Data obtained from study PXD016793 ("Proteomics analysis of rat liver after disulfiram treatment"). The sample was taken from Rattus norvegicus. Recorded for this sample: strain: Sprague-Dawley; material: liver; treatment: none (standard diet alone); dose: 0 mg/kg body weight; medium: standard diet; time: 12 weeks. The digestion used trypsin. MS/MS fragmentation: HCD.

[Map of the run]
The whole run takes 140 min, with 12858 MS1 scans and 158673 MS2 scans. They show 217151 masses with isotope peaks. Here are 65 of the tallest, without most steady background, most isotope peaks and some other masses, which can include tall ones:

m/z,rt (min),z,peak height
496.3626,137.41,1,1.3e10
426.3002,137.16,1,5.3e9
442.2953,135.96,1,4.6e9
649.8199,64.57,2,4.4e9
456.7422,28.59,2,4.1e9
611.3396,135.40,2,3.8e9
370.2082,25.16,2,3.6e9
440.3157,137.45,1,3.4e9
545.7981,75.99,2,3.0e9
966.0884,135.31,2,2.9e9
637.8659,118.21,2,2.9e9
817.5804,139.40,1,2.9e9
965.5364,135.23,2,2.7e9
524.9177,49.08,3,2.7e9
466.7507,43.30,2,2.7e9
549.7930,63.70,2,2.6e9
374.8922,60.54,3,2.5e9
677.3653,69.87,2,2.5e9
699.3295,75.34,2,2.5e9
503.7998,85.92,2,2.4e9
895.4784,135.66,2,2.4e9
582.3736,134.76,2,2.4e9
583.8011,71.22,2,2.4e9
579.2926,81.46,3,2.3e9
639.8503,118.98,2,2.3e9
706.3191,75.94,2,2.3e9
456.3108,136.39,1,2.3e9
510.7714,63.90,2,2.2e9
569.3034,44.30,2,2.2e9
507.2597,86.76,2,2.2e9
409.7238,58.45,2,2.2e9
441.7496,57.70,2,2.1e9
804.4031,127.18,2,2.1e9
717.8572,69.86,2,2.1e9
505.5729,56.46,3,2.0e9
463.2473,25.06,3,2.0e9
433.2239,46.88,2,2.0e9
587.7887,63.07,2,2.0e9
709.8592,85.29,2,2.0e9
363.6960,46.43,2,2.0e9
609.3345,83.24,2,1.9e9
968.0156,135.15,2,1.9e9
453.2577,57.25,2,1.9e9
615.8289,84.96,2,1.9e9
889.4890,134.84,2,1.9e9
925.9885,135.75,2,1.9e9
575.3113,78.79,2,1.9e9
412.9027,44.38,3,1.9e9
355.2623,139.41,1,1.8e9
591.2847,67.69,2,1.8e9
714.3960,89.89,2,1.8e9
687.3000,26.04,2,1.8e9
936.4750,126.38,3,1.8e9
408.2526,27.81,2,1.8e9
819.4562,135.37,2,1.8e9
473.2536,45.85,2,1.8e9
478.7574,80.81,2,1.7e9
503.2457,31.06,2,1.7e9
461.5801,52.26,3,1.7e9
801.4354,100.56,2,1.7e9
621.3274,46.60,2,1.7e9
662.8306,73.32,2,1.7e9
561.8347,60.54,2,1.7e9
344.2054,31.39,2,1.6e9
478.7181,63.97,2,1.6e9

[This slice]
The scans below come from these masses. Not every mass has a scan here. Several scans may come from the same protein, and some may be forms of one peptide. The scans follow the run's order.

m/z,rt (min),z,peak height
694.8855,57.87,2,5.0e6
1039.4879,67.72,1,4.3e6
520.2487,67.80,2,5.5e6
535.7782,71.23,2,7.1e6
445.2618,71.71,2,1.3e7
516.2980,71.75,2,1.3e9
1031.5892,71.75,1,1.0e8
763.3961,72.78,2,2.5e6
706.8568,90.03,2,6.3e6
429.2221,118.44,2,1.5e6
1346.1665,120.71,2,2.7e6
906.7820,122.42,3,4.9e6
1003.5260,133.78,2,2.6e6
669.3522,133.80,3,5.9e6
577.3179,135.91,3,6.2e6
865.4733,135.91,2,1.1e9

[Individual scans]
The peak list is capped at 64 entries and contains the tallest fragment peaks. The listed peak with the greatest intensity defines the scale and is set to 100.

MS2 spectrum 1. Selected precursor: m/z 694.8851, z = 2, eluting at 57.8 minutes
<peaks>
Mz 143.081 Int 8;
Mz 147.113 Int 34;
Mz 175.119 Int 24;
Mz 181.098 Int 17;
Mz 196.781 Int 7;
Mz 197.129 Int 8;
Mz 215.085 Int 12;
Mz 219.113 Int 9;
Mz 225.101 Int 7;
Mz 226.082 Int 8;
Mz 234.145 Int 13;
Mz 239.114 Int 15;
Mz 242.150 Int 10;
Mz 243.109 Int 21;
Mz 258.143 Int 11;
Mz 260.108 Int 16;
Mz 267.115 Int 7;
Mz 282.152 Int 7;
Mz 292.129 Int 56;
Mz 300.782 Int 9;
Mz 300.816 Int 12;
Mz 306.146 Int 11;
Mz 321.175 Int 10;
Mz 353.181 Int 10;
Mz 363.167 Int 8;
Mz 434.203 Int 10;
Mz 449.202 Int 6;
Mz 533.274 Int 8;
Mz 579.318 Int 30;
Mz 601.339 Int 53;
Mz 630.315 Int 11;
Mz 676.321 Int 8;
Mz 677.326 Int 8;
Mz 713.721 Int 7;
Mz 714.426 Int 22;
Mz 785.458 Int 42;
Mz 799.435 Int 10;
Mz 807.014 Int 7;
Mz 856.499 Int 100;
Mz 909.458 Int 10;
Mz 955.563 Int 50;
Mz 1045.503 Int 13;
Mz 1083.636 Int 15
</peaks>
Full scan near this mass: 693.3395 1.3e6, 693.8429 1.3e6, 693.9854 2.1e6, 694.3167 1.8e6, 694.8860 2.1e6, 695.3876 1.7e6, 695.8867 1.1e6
Fragment assignments: 175.119 [y1], 601.339 [y5], 714.426 [y6], 785.458 [y7], 856.499 [y8], 955.563 [y9], 1083.636 [y10], 143.081 [b2], 306.146 [b3], 434.203 [b4], 533.274 [b5], 242.150 [internal-VAA], 292.129 [internal-YQ], 363.167 [internal-AYQ]
Sequence: AAYQVAALPK(+57.02)GSR, 0.70

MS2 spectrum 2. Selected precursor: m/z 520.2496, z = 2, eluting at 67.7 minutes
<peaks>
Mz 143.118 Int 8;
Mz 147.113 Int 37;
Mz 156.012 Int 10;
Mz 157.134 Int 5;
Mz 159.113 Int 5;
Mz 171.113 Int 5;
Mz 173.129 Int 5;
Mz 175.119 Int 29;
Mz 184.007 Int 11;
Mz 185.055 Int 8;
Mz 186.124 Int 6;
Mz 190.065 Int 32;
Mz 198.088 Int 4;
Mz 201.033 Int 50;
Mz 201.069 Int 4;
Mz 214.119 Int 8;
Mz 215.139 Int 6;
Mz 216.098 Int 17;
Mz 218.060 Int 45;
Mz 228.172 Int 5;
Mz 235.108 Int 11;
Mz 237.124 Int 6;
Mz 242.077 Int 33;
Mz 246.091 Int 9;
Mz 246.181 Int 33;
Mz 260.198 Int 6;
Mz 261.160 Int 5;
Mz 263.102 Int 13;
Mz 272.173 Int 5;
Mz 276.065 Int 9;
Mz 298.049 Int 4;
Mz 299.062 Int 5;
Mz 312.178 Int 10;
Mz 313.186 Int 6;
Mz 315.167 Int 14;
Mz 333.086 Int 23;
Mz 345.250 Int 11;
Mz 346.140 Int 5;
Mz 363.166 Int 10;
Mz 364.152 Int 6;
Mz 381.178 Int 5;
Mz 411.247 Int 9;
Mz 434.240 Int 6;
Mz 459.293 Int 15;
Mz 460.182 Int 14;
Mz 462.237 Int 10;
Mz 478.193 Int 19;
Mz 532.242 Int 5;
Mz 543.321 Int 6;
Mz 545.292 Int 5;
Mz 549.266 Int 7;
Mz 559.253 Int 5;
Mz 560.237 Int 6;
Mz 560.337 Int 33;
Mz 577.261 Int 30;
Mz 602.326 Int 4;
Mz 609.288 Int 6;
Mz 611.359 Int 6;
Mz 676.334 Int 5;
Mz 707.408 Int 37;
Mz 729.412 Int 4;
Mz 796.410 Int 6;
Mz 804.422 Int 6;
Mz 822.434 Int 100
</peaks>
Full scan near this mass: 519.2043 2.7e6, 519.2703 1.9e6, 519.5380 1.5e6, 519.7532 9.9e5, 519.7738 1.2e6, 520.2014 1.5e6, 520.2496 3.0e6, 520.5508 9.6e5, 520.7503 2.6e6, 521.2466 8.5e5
Fragment assignments: 147.113 [y1], 246.181 [y2], 345.250 [y3], 459.293 [y4], 560.337 [y5], 707.408 [y6], 822.434 [y7], 218.060 [b2], 333.086 [b3], 228.172 [y2-H2O], 804.422 [y7-H2O], 190.065 [a2], 186.124 [internal-NV-CO], 198.088 [internal-TN-H2O], 214.119 [internal-NV], 216.098 [internal-TN], 235.108 [internal-DF-CO], 263.102 [internal-DF], 276.065 [internal-C(+57.02)D], 313.186 [internal-NVV], 315.167 [internal-TNV], 346.140 [internal-DFT-H2O], 363.166 [internal-FTN], 364.152 [internal-DFT], 462.237 [internal-FTNV], 478.193 [internal-DFTN]
Sequence: GC(+57.02)DFTNVVK, 0.99

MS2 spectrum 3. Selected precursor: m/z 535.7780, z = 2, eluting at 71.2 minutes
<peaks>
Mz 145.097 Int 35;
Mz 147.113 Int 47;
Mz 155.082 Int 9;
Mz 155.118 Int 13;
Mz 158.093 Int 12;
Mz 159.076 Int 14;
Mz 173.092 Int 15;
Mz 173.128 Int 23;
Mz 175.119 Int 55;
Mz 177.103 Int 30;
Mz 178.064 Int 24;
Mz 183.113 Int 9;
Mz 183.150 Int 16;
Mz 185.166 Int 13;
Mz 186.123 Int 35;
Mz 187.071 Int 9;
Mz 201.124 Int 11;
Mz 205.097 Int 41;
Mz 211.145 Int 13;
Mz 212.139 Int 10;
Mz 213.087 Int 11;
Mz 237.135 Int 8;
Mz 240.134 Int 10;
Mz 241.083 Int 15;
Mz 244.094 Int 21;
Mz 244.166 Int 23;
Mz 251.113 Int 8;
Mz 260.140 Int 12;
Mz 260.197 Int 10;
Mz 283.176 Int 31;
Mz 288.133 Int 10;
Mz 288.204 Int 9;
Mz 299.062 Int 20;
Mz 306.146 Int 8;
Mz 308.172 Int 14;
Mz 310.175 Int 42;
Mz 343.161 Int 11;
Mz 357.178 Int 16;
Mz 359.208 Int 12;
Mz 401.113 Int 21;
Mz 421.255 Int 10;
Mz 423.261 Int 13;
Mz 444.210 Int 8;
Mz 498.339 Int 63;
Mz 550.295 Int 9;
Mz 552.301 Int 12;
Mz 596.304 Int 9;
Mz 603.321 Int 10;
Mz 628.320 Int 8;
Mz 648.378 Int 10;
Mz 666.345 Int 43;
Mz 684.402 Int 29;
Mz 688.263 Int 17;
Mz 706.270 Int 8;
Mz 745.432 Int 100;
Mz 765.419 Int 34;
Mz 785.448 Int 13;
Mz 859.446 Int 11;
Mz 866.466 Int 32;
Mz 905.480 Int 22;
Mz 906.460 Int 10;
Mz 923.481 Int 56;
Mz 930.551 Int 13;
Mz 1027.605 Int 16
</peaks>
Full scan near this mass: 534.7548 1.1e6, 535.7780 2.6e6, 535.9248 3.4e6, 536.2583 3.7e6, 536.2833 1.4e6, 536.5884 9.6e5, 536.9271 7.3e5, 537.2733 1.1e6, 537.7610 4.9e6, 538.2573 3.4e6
Fragment assignments: 147.113 [y1], 310.175 [y2], 423.261 [y3], 552.301 [y4], 666.345 [y5], 765.419 [y6], 866.466 [y7], 923.481 [y8], 205.097 [b2], 306.146 [b3], 905.480 [y8-H2O], 906.460 [y8-NH3], 288.133 [b3-H2O], 177.103 [a2], 343.161 [internal-VNE], 357.178 [internal-NEI], 444.210 [internal-TVNE]
Sequence: FGTVNEIYK, 0.99

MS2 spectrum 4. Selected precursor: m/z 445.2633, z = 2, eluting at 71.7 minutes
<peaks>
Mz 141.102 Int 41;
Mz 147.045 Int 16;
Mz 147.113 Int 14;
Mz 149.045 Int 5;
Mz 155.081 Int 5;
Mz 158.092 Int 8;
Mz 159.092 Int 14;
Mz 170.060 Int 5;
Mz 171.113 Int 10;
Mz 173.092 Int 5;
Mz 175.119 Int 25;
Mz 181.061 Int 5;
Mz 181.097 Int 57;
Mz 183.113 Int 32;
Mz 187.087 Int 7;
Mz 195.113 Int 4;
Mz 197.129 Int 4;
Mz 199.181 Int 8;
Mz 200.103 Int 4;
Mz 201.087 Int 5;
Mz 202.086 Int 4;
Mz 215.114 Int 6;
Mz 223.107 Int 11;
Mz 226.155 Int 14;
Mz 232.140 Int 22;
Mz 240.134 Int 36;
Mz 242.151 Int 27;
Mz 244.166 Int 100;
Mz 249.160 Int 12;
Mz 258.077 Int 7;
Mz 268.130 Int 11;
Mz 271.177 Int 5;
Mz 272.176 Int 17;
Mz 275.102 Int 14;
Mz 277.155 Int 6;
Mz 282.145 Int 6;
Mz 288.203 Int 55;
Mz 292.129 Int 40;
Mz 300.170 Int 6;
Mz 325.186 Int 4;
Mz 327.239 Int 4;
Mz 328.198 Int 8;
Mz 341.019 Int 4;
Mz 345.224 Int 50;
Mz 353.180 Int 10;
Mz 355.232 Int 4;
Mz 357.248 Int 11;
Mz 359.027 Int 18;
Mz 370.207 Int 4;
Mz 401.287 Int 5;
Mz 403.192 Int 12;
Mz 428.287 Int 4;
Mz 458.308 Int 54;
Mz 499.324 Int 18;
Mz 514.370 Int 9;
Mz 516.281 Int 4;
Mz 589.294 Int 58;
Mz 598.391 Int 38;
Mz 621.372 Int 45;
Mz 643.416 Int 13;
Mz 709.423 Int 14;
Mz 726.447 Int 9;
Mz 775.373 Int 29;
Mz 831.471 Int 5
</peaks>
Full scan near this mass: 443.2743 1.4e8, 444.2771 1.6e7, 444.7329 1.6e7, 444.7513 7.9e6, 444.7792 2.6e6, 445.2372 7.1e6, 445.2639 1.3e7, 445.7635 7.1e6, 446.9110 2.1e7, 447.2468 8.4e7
Fragment assignments: 147.113 [y1], 244.166 [y2], 357.248 [y3], 428.287 [y4], 499.324 [y5], 598.391 [y6], 726.447 [y7], 292.129 [b2], 226.155 [y2-H2O], 709.423 [y7-NH3], 275.102 [b2-NH3], 242.151 [internal-VAA], 355.232 [internal-VAAL], 370.207 [internal-QVAA]
Sequence: YQVAALPK, 0.99

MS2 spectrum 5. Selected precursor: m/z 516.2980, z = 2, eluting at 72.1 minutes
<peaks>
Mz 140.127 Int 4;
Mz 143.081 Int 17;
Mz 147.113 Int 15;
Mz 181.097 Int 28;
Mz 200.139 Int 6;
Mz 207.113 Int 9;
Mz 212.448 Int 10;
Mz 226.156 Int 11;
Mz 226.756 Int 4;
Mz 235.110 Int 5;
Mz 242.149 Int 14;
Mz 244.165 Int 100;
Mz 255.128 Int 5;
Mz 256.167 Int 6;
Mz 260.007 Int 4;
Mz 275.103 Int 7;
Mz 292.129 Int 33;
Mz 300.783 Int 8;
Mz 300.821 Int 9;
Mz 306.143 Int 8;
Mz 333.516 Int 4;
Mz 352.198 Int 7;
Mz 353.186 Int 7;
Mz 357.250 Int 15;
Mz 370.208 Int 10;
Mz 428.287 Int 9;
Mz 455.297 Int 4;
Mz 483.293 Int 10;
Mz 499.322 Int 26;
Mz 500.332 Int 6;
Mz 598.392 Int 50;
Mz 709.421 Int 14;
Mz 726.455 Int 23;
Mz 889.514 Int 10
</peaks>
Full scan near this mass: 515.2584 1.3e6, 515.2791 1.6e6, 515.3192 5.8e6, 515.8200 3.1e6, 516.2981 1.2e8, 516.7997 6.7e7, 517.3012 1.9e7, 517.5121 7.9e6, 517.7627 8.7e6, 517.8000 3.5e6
Against scan 4, this peptide measures about 142.07 Da heavier. Recurring here: scan 4's y1, y2, y3, y4, y5, y6 and y7.
Fragment assignments: 147.113 [y1], 244.165 [y2], 357.250 [y3], 428.287 [y4], 499.322 [y5], 598.392 [y6], 726.455 [y7], 889.514 [y8], 143.081 [b2], 306.143 [b3], 226.156 [y2-H2O], 709.421 [y7-NH3], 207.113 [internal-AY-CO], 235.110 [internal-AY], 242.149 [internal-VAA], 256.167 [internal-AAL], 292.129 [internal-YQ], 370.208 [internal-QVAA]
Sequence: AAYQVAALPK, 0.99

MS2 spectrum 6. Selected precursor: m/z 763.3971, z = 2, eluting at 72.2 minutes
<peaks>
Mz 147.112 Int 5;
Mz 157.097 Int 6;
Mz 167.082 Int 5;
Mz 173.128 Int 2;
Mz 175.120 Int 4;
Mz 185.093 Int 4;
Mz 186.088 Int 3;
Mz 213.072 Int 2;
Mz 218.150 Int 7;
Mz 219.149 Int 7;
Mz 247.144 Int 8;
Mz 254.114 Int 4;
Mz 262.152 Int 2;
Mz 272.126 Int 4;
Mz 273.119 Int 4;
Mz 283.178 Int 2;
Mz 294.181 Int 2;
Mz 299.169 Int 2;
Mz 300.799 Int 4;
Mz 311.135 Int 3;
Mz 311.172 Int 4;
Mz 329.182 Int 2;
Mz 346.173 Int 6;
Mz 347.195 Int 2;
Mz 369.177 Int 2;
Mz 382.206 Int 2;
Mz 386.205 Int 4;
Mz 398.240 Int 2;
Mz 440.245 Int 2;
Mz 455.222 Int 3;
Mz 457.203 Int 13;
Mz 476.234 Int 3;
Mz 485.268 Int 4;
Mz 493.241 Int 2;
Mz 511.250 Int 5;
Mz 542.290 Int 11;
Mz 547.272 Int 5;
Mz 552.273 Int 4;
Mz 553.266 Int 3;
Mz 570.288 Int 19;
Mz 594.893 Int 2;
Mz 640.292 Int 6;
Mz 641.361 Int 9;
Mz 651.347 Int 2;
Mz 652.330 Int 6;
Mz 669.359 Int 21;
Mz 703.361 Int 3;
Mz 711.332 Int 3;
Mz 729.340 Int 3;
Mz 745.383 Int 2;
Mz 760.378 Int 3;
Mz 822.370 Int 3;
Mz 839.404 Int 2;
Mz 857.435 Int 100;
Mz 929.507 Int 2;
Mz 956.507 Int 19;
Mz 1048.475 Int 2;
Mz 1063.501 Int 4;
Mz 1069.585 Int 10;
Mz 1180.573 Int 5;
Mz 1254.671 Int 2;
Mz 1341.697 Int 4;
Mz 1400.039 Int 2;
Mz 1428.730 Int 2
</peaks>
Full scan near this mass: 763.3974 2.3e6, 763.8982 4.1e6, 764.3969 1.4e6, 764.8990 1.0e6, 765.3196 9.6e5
Fragment assignments: 147.112 [y1], 218.150 [y2], 347.195 [y3], 476.234 [y4], 547.272 [y5], 703.361 [y7], 760.378 [y8], 857.435 [y9], 956.507 [y10], 1069.585 [y11], 1254.671 [y13], 1341.697 [y14], 1428.730 [y15], 185.093 [b2], 272.126 [b3], 457.203 [b5], 570.288 [b6], 669.359 [b7], 329.182 [y3-H2O], 167.082 [b2-H2O], 254.114 [b3-H2O], 311.135 [b4-H2O], 552.273 [b6-H2O], 553.266 [b6-NH3], 651.347 [b7-H2O], 652.330 [b7-NH3], 157.097 [a2], 542.290 [a6], 641.361 [a7], 186.088 [internal-GQ], 273.119 [internal-SGQ], 299.169 [internal-GQL], 311.172 [internal-VPGG], 382.206 [internal-PGGVA], 386.205 [internal-SGQL], 398.240 [internal-GQLV], 511.250 [internal-PGGVAE]
Sequence: PSSGQLVPGGVAEEAK, 0.99

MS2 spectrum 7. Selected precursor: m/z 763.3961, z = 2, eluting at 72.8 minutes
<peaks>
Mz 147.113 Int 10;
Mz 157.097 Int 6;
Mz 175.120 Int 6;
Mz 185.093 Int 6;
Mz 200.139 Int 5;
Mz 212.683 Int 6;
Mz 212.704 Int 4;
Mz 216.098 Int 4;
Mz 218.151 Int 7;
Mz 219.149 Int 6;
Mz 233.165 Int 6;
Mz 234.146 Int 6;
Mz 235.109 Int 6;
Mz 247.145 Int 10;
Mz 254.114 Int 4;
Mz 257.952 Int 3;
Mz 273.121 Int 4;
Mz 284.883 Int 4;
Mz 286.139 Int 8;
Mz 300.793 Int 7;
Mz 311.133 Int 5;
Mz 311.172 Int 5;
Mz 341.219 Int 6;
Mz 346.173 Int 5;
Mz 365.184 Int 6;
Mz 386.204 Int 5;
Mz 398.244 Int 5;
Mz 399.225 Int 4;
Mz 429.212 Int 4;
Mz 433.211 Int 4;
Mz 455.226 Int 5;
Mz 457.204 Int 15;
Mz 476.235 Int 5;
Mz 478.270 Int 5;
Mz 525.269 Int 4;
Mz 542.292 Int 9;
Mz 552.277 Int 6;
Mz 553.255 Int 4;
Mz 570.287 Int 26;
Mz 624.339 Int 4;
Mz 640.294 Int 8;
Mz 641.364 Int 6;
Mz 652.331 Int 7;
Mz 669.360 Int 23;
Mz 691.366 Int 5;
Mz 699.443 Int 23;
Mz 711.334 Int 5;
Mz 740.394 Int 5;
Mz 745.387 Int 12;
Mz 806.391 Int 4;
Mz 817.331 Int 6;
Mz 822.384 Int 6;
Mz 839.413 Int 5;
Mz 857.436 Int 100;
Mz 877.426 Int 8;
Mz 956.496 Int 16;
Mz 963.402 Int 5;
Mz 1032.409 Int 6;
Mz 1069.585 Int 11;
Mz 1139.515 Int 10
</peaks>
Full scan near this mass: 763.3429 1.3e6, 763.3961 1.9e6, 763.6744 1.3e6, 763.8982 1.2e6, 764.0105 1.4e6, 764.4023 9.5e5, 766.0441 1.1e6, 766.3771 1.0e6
Same precursor as scan 6. Recurring here: that scan's b6, b7, y1, y2, y4, y9, y10 and y11.
Fragment assignments: 147.113 [y1], 218.151 [y2], 476.235 [y4], 857.436 [y9], 956.496 [y10], 1069.585 [y11], 185.093 [b2], 457.204 [b5], 570.287 [b6], 669.360 [b7], 200.139 [y2-H2O], 839.413 [y9-H2O], 254.114 [b3-H2O], 311.133 [b4-H2O], 552.277 [b6-H2O], 553.255 [b6-NH3], 652.331 [b7-NH3], 806.391 [b9-NH3], 157.097 [a2], 429.212 [a5], 542.292 [a6], 641.364 [a7], 273.121 [internal-SGQ], 311.172 [internal-VPGG], 341.219 [internal-QLV], 386.204 [internal-SGQL]
Sequence: PSSGQLVPGGVAEEAK, 0.90

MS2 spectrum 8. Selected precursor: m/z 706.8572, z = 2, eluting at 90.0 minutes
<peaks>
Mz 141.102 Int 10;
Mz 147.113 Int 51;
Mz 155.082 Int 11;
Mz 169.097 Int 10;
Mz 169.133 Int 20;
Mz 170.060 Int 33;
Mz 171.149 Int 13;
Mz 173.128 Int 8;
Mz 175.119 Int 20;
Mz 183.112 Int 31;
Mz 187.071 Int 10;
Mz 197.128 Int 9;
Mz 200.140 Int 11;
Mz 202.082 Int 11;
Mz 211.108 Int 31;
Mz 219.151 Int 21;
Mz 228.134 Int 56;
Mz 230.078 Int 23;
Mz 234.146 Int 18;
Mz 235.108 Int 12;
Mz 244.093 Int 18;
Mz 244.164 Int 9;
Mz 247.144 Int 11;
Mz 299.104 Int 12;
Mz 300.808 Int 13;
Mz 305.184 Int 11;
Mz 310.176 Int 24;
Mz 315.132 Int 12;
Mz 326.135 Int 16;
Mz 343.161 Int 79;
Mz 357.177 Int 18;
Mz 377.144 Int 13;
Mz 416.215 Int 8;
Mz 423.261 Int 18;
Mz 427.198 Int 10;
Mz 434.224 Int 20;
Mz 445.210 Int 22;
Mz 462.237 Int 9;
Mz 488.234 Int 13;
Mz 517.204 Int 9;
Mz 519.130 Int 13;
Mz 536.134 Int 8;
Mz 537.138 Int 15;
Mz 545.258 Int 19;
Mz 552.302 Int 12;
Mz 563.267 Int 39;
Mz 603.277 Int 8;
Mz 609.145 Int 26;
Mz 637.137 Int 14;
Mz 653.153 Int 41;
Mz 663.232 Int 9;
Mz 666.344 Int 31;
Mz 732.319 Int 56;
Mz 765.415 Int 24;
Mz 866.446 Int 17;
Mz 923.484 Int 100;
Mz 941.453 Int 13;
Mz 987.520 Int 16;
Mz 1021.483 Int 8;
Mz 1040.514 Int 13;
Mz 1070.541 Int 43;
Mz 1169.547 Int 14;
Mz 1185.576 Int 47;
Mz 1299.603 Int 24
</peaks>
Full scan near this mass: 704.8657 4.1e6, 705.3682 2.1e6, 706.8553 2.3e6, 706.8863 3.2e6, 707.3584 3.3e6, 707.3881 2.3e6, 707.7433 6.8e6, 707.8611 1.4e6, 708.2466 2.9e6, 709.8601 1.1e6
Compared with scan 3, the neutral mass is about 342.16 Da heavier. Shared peaks include that scan's y1, y2, y3, y4, y5, y6 and y8.
Fragment assignments: 147.113 [y1], 310.176 [y2], 423.261 [y3], 552.302 [y4], 666.344 [y5], 765.415 [y6], 923.484 [y8], 462.237 [y8++], 1070.541 [y9], 1185.576 [y10], 1299.603 [y11], 228.134 [b2], 343.161 [b3], 211.108 [b2-NH3], 326.135 [b3-NH3], 200.140 [a2], 202.082 [internal-ND-CO], 230.078 [internal-ND], 244.093 [internal-NE], 357.177 [internal-NEI], 377.144 [internal-NDF]
Sequence: INDFGTVNEIYK, 0.99

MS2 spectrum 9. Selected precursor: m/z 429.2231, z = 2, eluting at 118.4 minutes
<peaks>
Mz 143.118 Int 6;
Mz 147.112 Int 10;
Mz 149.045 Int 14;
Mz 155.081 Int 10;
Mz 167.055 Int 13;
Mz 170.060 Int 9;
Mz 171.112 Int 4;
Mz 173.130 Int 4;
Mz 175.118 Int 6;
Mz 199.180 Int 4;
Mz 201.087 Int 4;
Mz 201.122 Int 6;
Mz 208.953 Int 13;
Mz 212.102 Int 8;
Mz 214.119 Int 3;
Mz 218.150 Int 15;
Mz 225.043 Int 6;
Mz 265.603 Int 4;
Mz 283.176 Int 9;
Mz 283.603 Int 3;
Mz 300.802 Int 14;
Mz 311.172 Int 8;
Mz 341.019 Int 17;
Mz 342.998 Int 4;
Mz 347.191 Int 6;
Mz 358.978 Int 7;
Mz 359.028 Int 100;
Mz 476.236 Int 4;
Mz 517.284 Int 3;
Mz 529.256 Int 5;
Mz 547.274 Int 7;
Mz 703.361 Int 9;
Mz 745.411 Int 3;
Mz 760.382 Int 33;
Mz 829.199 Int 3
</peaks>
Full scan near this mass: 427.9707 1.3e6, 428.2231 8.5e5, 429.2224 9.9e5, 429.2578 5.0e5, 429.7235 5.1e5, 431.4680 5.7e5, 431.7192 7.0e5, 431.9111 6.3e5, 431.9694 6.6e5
Against scan 7, this peptide measures about 668.35 Da lighter. Shared peaks include scan 7's y1, y2 and y4.
Fragment assignments: 147.112 [y1], 218.150 [y2], 347.191 [y3], 476.236 [y4], 547.274 [y5], 703.361 [y7], 760.382 [y8], 155.081 [b2], 212.102 [b3], 311.172 [b4], 201.122 [y2-NH3], 529.256 [y5-H2O], 283.176 [a4], 214.119 [internal-GGV]
Sequence: PGGVAEEAK, 0.99

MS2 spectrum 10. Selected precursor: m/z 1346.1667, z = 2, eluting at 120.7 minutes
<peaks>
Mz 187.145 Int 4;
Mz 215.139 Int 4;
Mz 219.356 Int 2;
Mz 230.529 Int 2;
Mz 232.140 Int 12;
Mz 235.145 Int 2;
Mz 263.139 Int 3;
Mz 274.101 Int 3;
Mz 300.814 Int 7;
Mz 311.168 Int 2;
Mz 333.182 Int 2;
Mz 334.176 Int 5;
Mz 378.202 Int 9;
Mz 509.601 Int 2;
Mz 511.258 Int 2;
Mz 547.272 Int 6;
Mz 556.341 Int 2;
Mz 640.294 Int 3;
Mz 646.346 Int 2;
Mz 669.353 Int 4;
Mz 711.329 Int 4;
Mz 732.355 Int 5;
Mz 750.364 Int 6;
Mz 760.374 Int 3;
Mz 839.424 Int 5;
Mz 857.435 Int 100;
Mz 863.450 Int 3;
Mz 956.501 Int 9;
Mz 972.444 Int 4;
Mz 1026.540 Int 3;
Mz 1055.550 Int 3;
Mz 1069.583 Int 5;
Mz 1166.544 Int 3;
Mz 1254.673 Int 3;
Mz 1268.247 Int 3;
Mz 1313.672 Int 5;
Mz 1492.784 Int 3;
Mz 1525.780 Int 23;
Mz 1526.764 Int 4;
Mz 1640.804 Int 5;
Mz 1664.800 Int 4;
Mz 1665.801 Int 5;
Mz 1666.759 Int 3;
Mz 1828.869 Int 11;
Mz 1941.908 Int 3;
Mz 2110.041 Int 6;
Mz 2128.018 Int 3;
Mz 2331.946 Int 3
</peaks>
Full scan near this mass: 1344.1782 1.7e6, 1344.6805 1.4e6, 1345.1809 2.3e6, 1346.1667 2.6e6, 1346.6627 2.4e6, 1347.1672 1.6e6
Against scan 6, the neutral mass is about 1165.54 Da heavier. Shared peaks include that scan's y5, y8, y9, y10, y11 and y13.
Fragment assignments: 547.272 [y5], 646.346 [y6], 760.374 [y8], 857.435 [y9], 956.501 [y10], 1069.583 [y11], 1254.673 [y13], 1525.780 [y16], 1640.804 [y17], 1828.869 [y19], 2128.018 [y22], 215.139 [b2], 378.202 [b3], 750.364 [b7], 863.450 [b8], 1166.544 [b11], 839.424 [y9-H2O], 732.355 [b7-H2O], 187.145 [a2], 235.145 [internal-YV-CO], 263.139 [internal-YV], 274.101 [internal-SGQ(+0.98)], 311.168 [internal-VPGG]
Sequence: TIYVSGQ(+0.98)IGMDPSSGQLVPGGVAEEAK, 0.98

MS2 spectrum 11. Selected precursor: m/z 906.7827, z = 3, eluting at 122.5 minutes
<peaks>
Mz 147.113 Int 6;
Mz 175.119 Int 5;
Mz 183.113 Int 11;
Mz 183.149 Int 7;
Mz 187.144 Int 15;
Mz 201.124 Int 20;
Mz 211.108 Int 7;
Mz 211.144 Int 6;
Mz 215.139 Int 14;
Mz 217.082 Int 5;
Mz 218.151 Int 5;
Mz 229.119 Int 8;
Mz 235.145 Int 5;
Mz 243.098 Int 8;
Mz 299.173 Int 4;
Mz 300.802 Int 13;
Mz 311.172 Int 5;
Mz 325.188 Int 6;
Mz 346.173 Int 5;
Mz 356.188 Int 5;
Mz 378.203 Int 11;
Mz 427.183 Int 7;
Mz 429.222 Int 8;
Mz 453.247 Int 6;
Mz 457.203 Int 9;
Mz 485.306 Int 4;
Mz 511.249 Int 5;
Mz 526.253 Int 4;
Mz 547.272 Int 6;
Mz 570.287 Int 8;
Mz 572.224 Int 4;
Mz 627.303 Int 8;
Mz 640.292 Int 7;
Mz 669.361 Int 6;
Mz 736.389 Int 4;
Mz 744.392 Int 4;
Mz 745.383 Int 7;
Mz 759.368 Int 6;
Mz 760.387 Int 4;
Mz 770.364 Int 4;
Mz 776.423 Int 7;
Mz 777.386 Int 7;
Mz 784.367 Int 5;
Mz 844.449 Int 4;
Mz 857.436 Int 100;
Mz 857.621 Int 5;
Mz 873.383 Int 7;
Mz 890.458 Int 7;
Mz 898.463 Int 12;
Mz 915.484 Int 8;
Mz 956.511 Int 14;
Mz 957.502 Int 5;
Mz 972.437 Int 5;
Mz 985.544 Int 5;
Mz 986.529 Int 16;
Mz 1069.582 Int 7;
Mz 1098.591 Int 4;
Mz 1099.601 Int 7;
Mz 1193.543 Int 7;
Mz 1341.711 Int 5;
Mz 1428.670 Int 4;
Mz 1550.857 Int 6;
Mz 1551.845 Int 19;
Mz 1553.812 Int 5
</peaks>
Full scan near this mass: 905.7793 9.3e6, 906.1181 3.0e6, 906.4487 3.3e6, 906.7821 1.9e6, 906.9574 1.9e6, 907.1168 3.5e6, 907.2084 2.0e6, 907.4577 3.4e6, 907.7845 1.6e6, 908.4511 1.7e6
Compared with scan 10, the neutral mass is about 27.01 Da heavier. Shared peaks include scan 10's b2, b3, y5, y8, y9, y10 and y11. Moved by the same mass: scan 10's b7 to 777.386, b8 to 890.458, b11 to 1193.543.
Fragment assignments: 147.113 [y1], 218.151 [y2], 547.272 [y5], 760.387 [y8], 857.436 [y9], 429.222 [y9++], 956.511 [y10], 1069.582 [y11], 1341.711 [y14], 215.139 [b2], 378.203 [b3], 777.386 [b7], 890.458 [b8], 1193.543 [b11], 201.124 [y2-NH3], 759.368 [b7-H2O], 187.144 [a2], 299.173 [internal-GQI], 311.172 [internal-VPGG], 457.203 [internal-PSSGQ], 511.249 [internal-PGGVAE], 570.287 [internal-PSSGQL]
Sequence: TIYVS(+27.99)GQIGMDPSSGQLVPGGVAEEAK, 0.85

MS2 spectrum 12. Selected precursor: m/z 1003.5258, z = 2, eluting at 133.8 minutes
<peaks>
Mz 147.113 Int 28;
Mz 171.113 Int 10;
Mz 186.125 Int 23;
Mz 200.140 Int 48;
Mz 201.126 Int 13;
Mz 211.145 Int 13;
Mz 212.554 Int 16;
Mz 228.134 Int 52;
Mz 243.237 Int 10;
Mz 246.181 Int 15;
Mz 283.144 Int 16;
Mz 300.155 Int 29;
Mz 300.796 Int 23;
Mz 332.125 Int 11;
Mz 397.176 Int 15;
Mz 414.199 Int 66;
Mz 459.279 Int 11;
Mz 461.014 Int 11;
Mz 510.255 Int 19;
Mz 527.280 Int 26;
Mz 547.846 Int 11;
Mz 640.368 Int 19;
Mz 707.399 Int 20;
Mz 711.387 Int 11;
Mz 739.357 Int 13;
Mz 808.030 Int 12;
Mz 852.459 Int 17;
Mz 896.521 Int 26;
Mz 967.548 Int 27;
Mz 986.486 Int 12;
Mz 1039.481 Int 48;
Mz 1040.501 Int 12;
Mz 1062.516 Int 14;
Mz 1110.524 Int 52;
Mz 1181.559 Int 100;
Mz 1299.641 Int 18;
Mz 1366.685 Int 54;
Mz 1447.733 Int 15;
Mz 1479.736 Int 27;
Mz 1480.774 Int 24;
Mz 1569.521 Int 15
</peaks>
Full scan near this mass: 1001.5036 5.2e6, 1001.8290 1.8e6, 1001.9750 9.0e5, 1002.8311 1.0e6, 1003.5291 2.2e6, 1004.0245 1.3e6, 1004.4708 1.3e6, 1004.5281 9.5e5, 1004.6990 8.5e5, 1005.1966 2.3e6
Against scan 2, the neutral mass is about 966.55 Da heavier. The peaks in common include scan 2's y1, y2 and y6. Moved by the same mass: scan 2's b3 to 1299.641 (b12 here).
Fragment assignments: 147.113 [y1], 246.181 [y2], 707.399 [y6], 1039.481 [y9], 1110.524 [y10], 1181.559 [y11], 1366.685 [y12], 228.134 [b2], 414.199 [b4], 527.280 [b5], 640.368 [b6], 896.521 [b8], 967.548 [b9], 1299.641 [b12], 397.176 [b4-NH3], 510.255 [b5-NH3], 200.140 [a2], 171.113 [internal-LG], 300.155 [internal-LGE]
Sequence: NLGEILK(+57.02)AAGC(+57.02)DFTNVVK, 0.90

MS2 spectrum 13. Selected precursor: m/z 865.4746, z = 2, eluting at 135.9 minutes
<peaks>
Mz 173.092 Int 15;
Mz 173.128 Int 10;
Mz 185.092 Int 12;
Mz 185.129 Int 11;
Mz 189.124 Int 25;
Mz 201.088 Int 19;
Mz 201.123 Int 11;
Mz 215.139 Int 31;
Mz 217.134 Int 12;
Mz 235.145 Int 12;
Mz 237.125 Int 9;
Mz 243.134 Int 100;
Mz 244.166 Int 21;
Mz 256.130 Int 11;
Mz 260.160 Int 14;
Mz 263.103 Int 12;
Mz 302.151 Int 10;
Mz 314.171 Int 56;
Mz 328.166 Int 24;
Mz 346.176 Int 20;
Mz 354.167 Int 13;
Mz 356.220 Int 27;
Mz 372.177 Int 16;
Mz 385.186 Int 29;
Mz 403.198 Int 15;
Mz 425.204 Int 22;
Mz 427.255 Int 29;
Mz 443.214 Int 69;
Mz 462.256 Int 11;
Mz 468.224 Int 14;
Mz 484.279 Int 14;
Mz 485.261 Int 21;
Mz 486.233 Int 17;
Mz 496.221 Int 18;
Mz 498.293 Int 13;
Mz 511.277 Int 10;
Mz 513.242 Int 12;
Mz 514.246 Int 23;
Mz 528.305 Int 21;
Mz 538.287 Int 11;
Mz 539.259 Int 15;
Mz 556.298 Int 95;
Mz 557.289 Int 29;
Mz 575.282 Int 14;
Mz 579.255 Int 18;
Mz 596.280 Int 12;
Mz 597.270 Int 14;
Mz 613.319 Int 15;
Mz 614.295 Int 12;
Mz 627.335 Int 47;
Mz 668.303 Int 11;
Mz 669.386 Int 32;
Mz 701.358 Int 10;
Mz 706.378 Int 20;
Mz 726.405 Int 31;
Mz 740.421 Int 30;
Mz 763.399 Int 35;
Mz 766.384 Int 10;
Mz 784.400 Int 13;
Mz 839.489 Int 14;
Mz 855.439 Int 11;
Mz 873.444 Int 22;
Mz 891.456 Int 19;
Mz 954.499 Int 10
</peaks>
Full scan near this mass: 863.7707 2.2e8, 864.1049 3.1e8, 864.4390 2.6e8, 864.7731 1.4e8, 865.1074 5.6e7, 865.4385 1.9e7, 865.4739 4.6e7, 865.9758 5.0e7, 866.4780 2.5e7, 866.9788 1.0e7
Fragment assignments: 189.124 [y2], 260.160 [y3], 462.256 [y5], 706.378 [y7], 763.399 [y8], 891.456 [y9], 243.134 [b2], 356.220 [b3], 485.261 [b4], 556.298 [b5], 669.386 [b6], 740.421 [b7], 839.489 [b8], 873.444 [y9-H2O], 538.287 [b5-H2O], 215.139 [a2], 528.305 [a5], 302.151 [internal-GPF], 314.171 [internal-IEA], 328.166 [internal-PFT-H2O], 346.176 [internal-PFT], 354.167 [internal-EIE-H2O], 372.177 [internal-EIE], 403.198 [internal-GPFT], 427.255 [internal-IEAI], 443.214 [internal-EIEA], 575.282 [internal-PFTTAG]
Sequence: IEIEAIAVQGPFTTAGL, 0.99

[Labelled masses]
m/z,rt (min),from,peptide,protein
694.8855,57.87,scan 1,AAYQVAALPK(+57.02)GSR (uncertain),"Rida, if the peptide is right"
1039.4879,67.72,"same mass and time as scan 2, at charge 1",GC(+57.02)DFTNVVK,Rida
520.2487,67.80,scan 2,GC(+57.02)DFTNVVK,Rida
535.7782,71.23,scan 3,FGTVNEIYK,Rida
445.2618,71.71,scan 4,YQVAALPK,Rida
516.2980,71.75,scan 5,AAYQVAALPK,Rida
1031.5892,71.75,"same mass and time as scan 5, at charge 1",AAYQVAALPK,Rida
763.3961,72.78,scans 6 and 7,PSSGQLVPGGVAEEAK,Rida
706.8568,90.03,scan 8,INDFGTVNEIYK,Rida
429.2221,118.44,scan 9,PGGVAEEAK,Rida
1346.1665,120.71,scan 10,TIYVSGQ(+0.98)IGMDPSSGQLVPGGVAEEAK,Rida
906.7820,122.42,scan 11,TIYVS(+27.99)GQIGMDPSSGQLVPGGVAEEAK,Rida
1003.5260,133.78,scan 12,NLGEILK(+57.02)AAGC(+57.02)DFTNVVK,Rida
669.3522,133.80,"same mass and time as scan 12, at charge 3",NLGEILK(+57.02)AAGC(+57.02)DFTNVVK,Rida
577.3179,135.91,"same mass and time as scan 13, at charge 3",IEIEAIAVQGPFTTAGL,Rida
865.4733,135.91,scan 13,IEIEAIAVQGPFTTAGL,Rida

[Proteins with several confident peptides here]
- Scans 2, 3, 4, 5, 6, 7, 8, 9, 10, 11, 12 and 13: 10 peptides of 2-iminobutanoate/2-iminopropanoate deaminase (Rida, P52759). These scans cover residues 30-56, 61-78, 86-97, 108-117 and 121-137 of its 137 residues. Scan 1 may belong here too.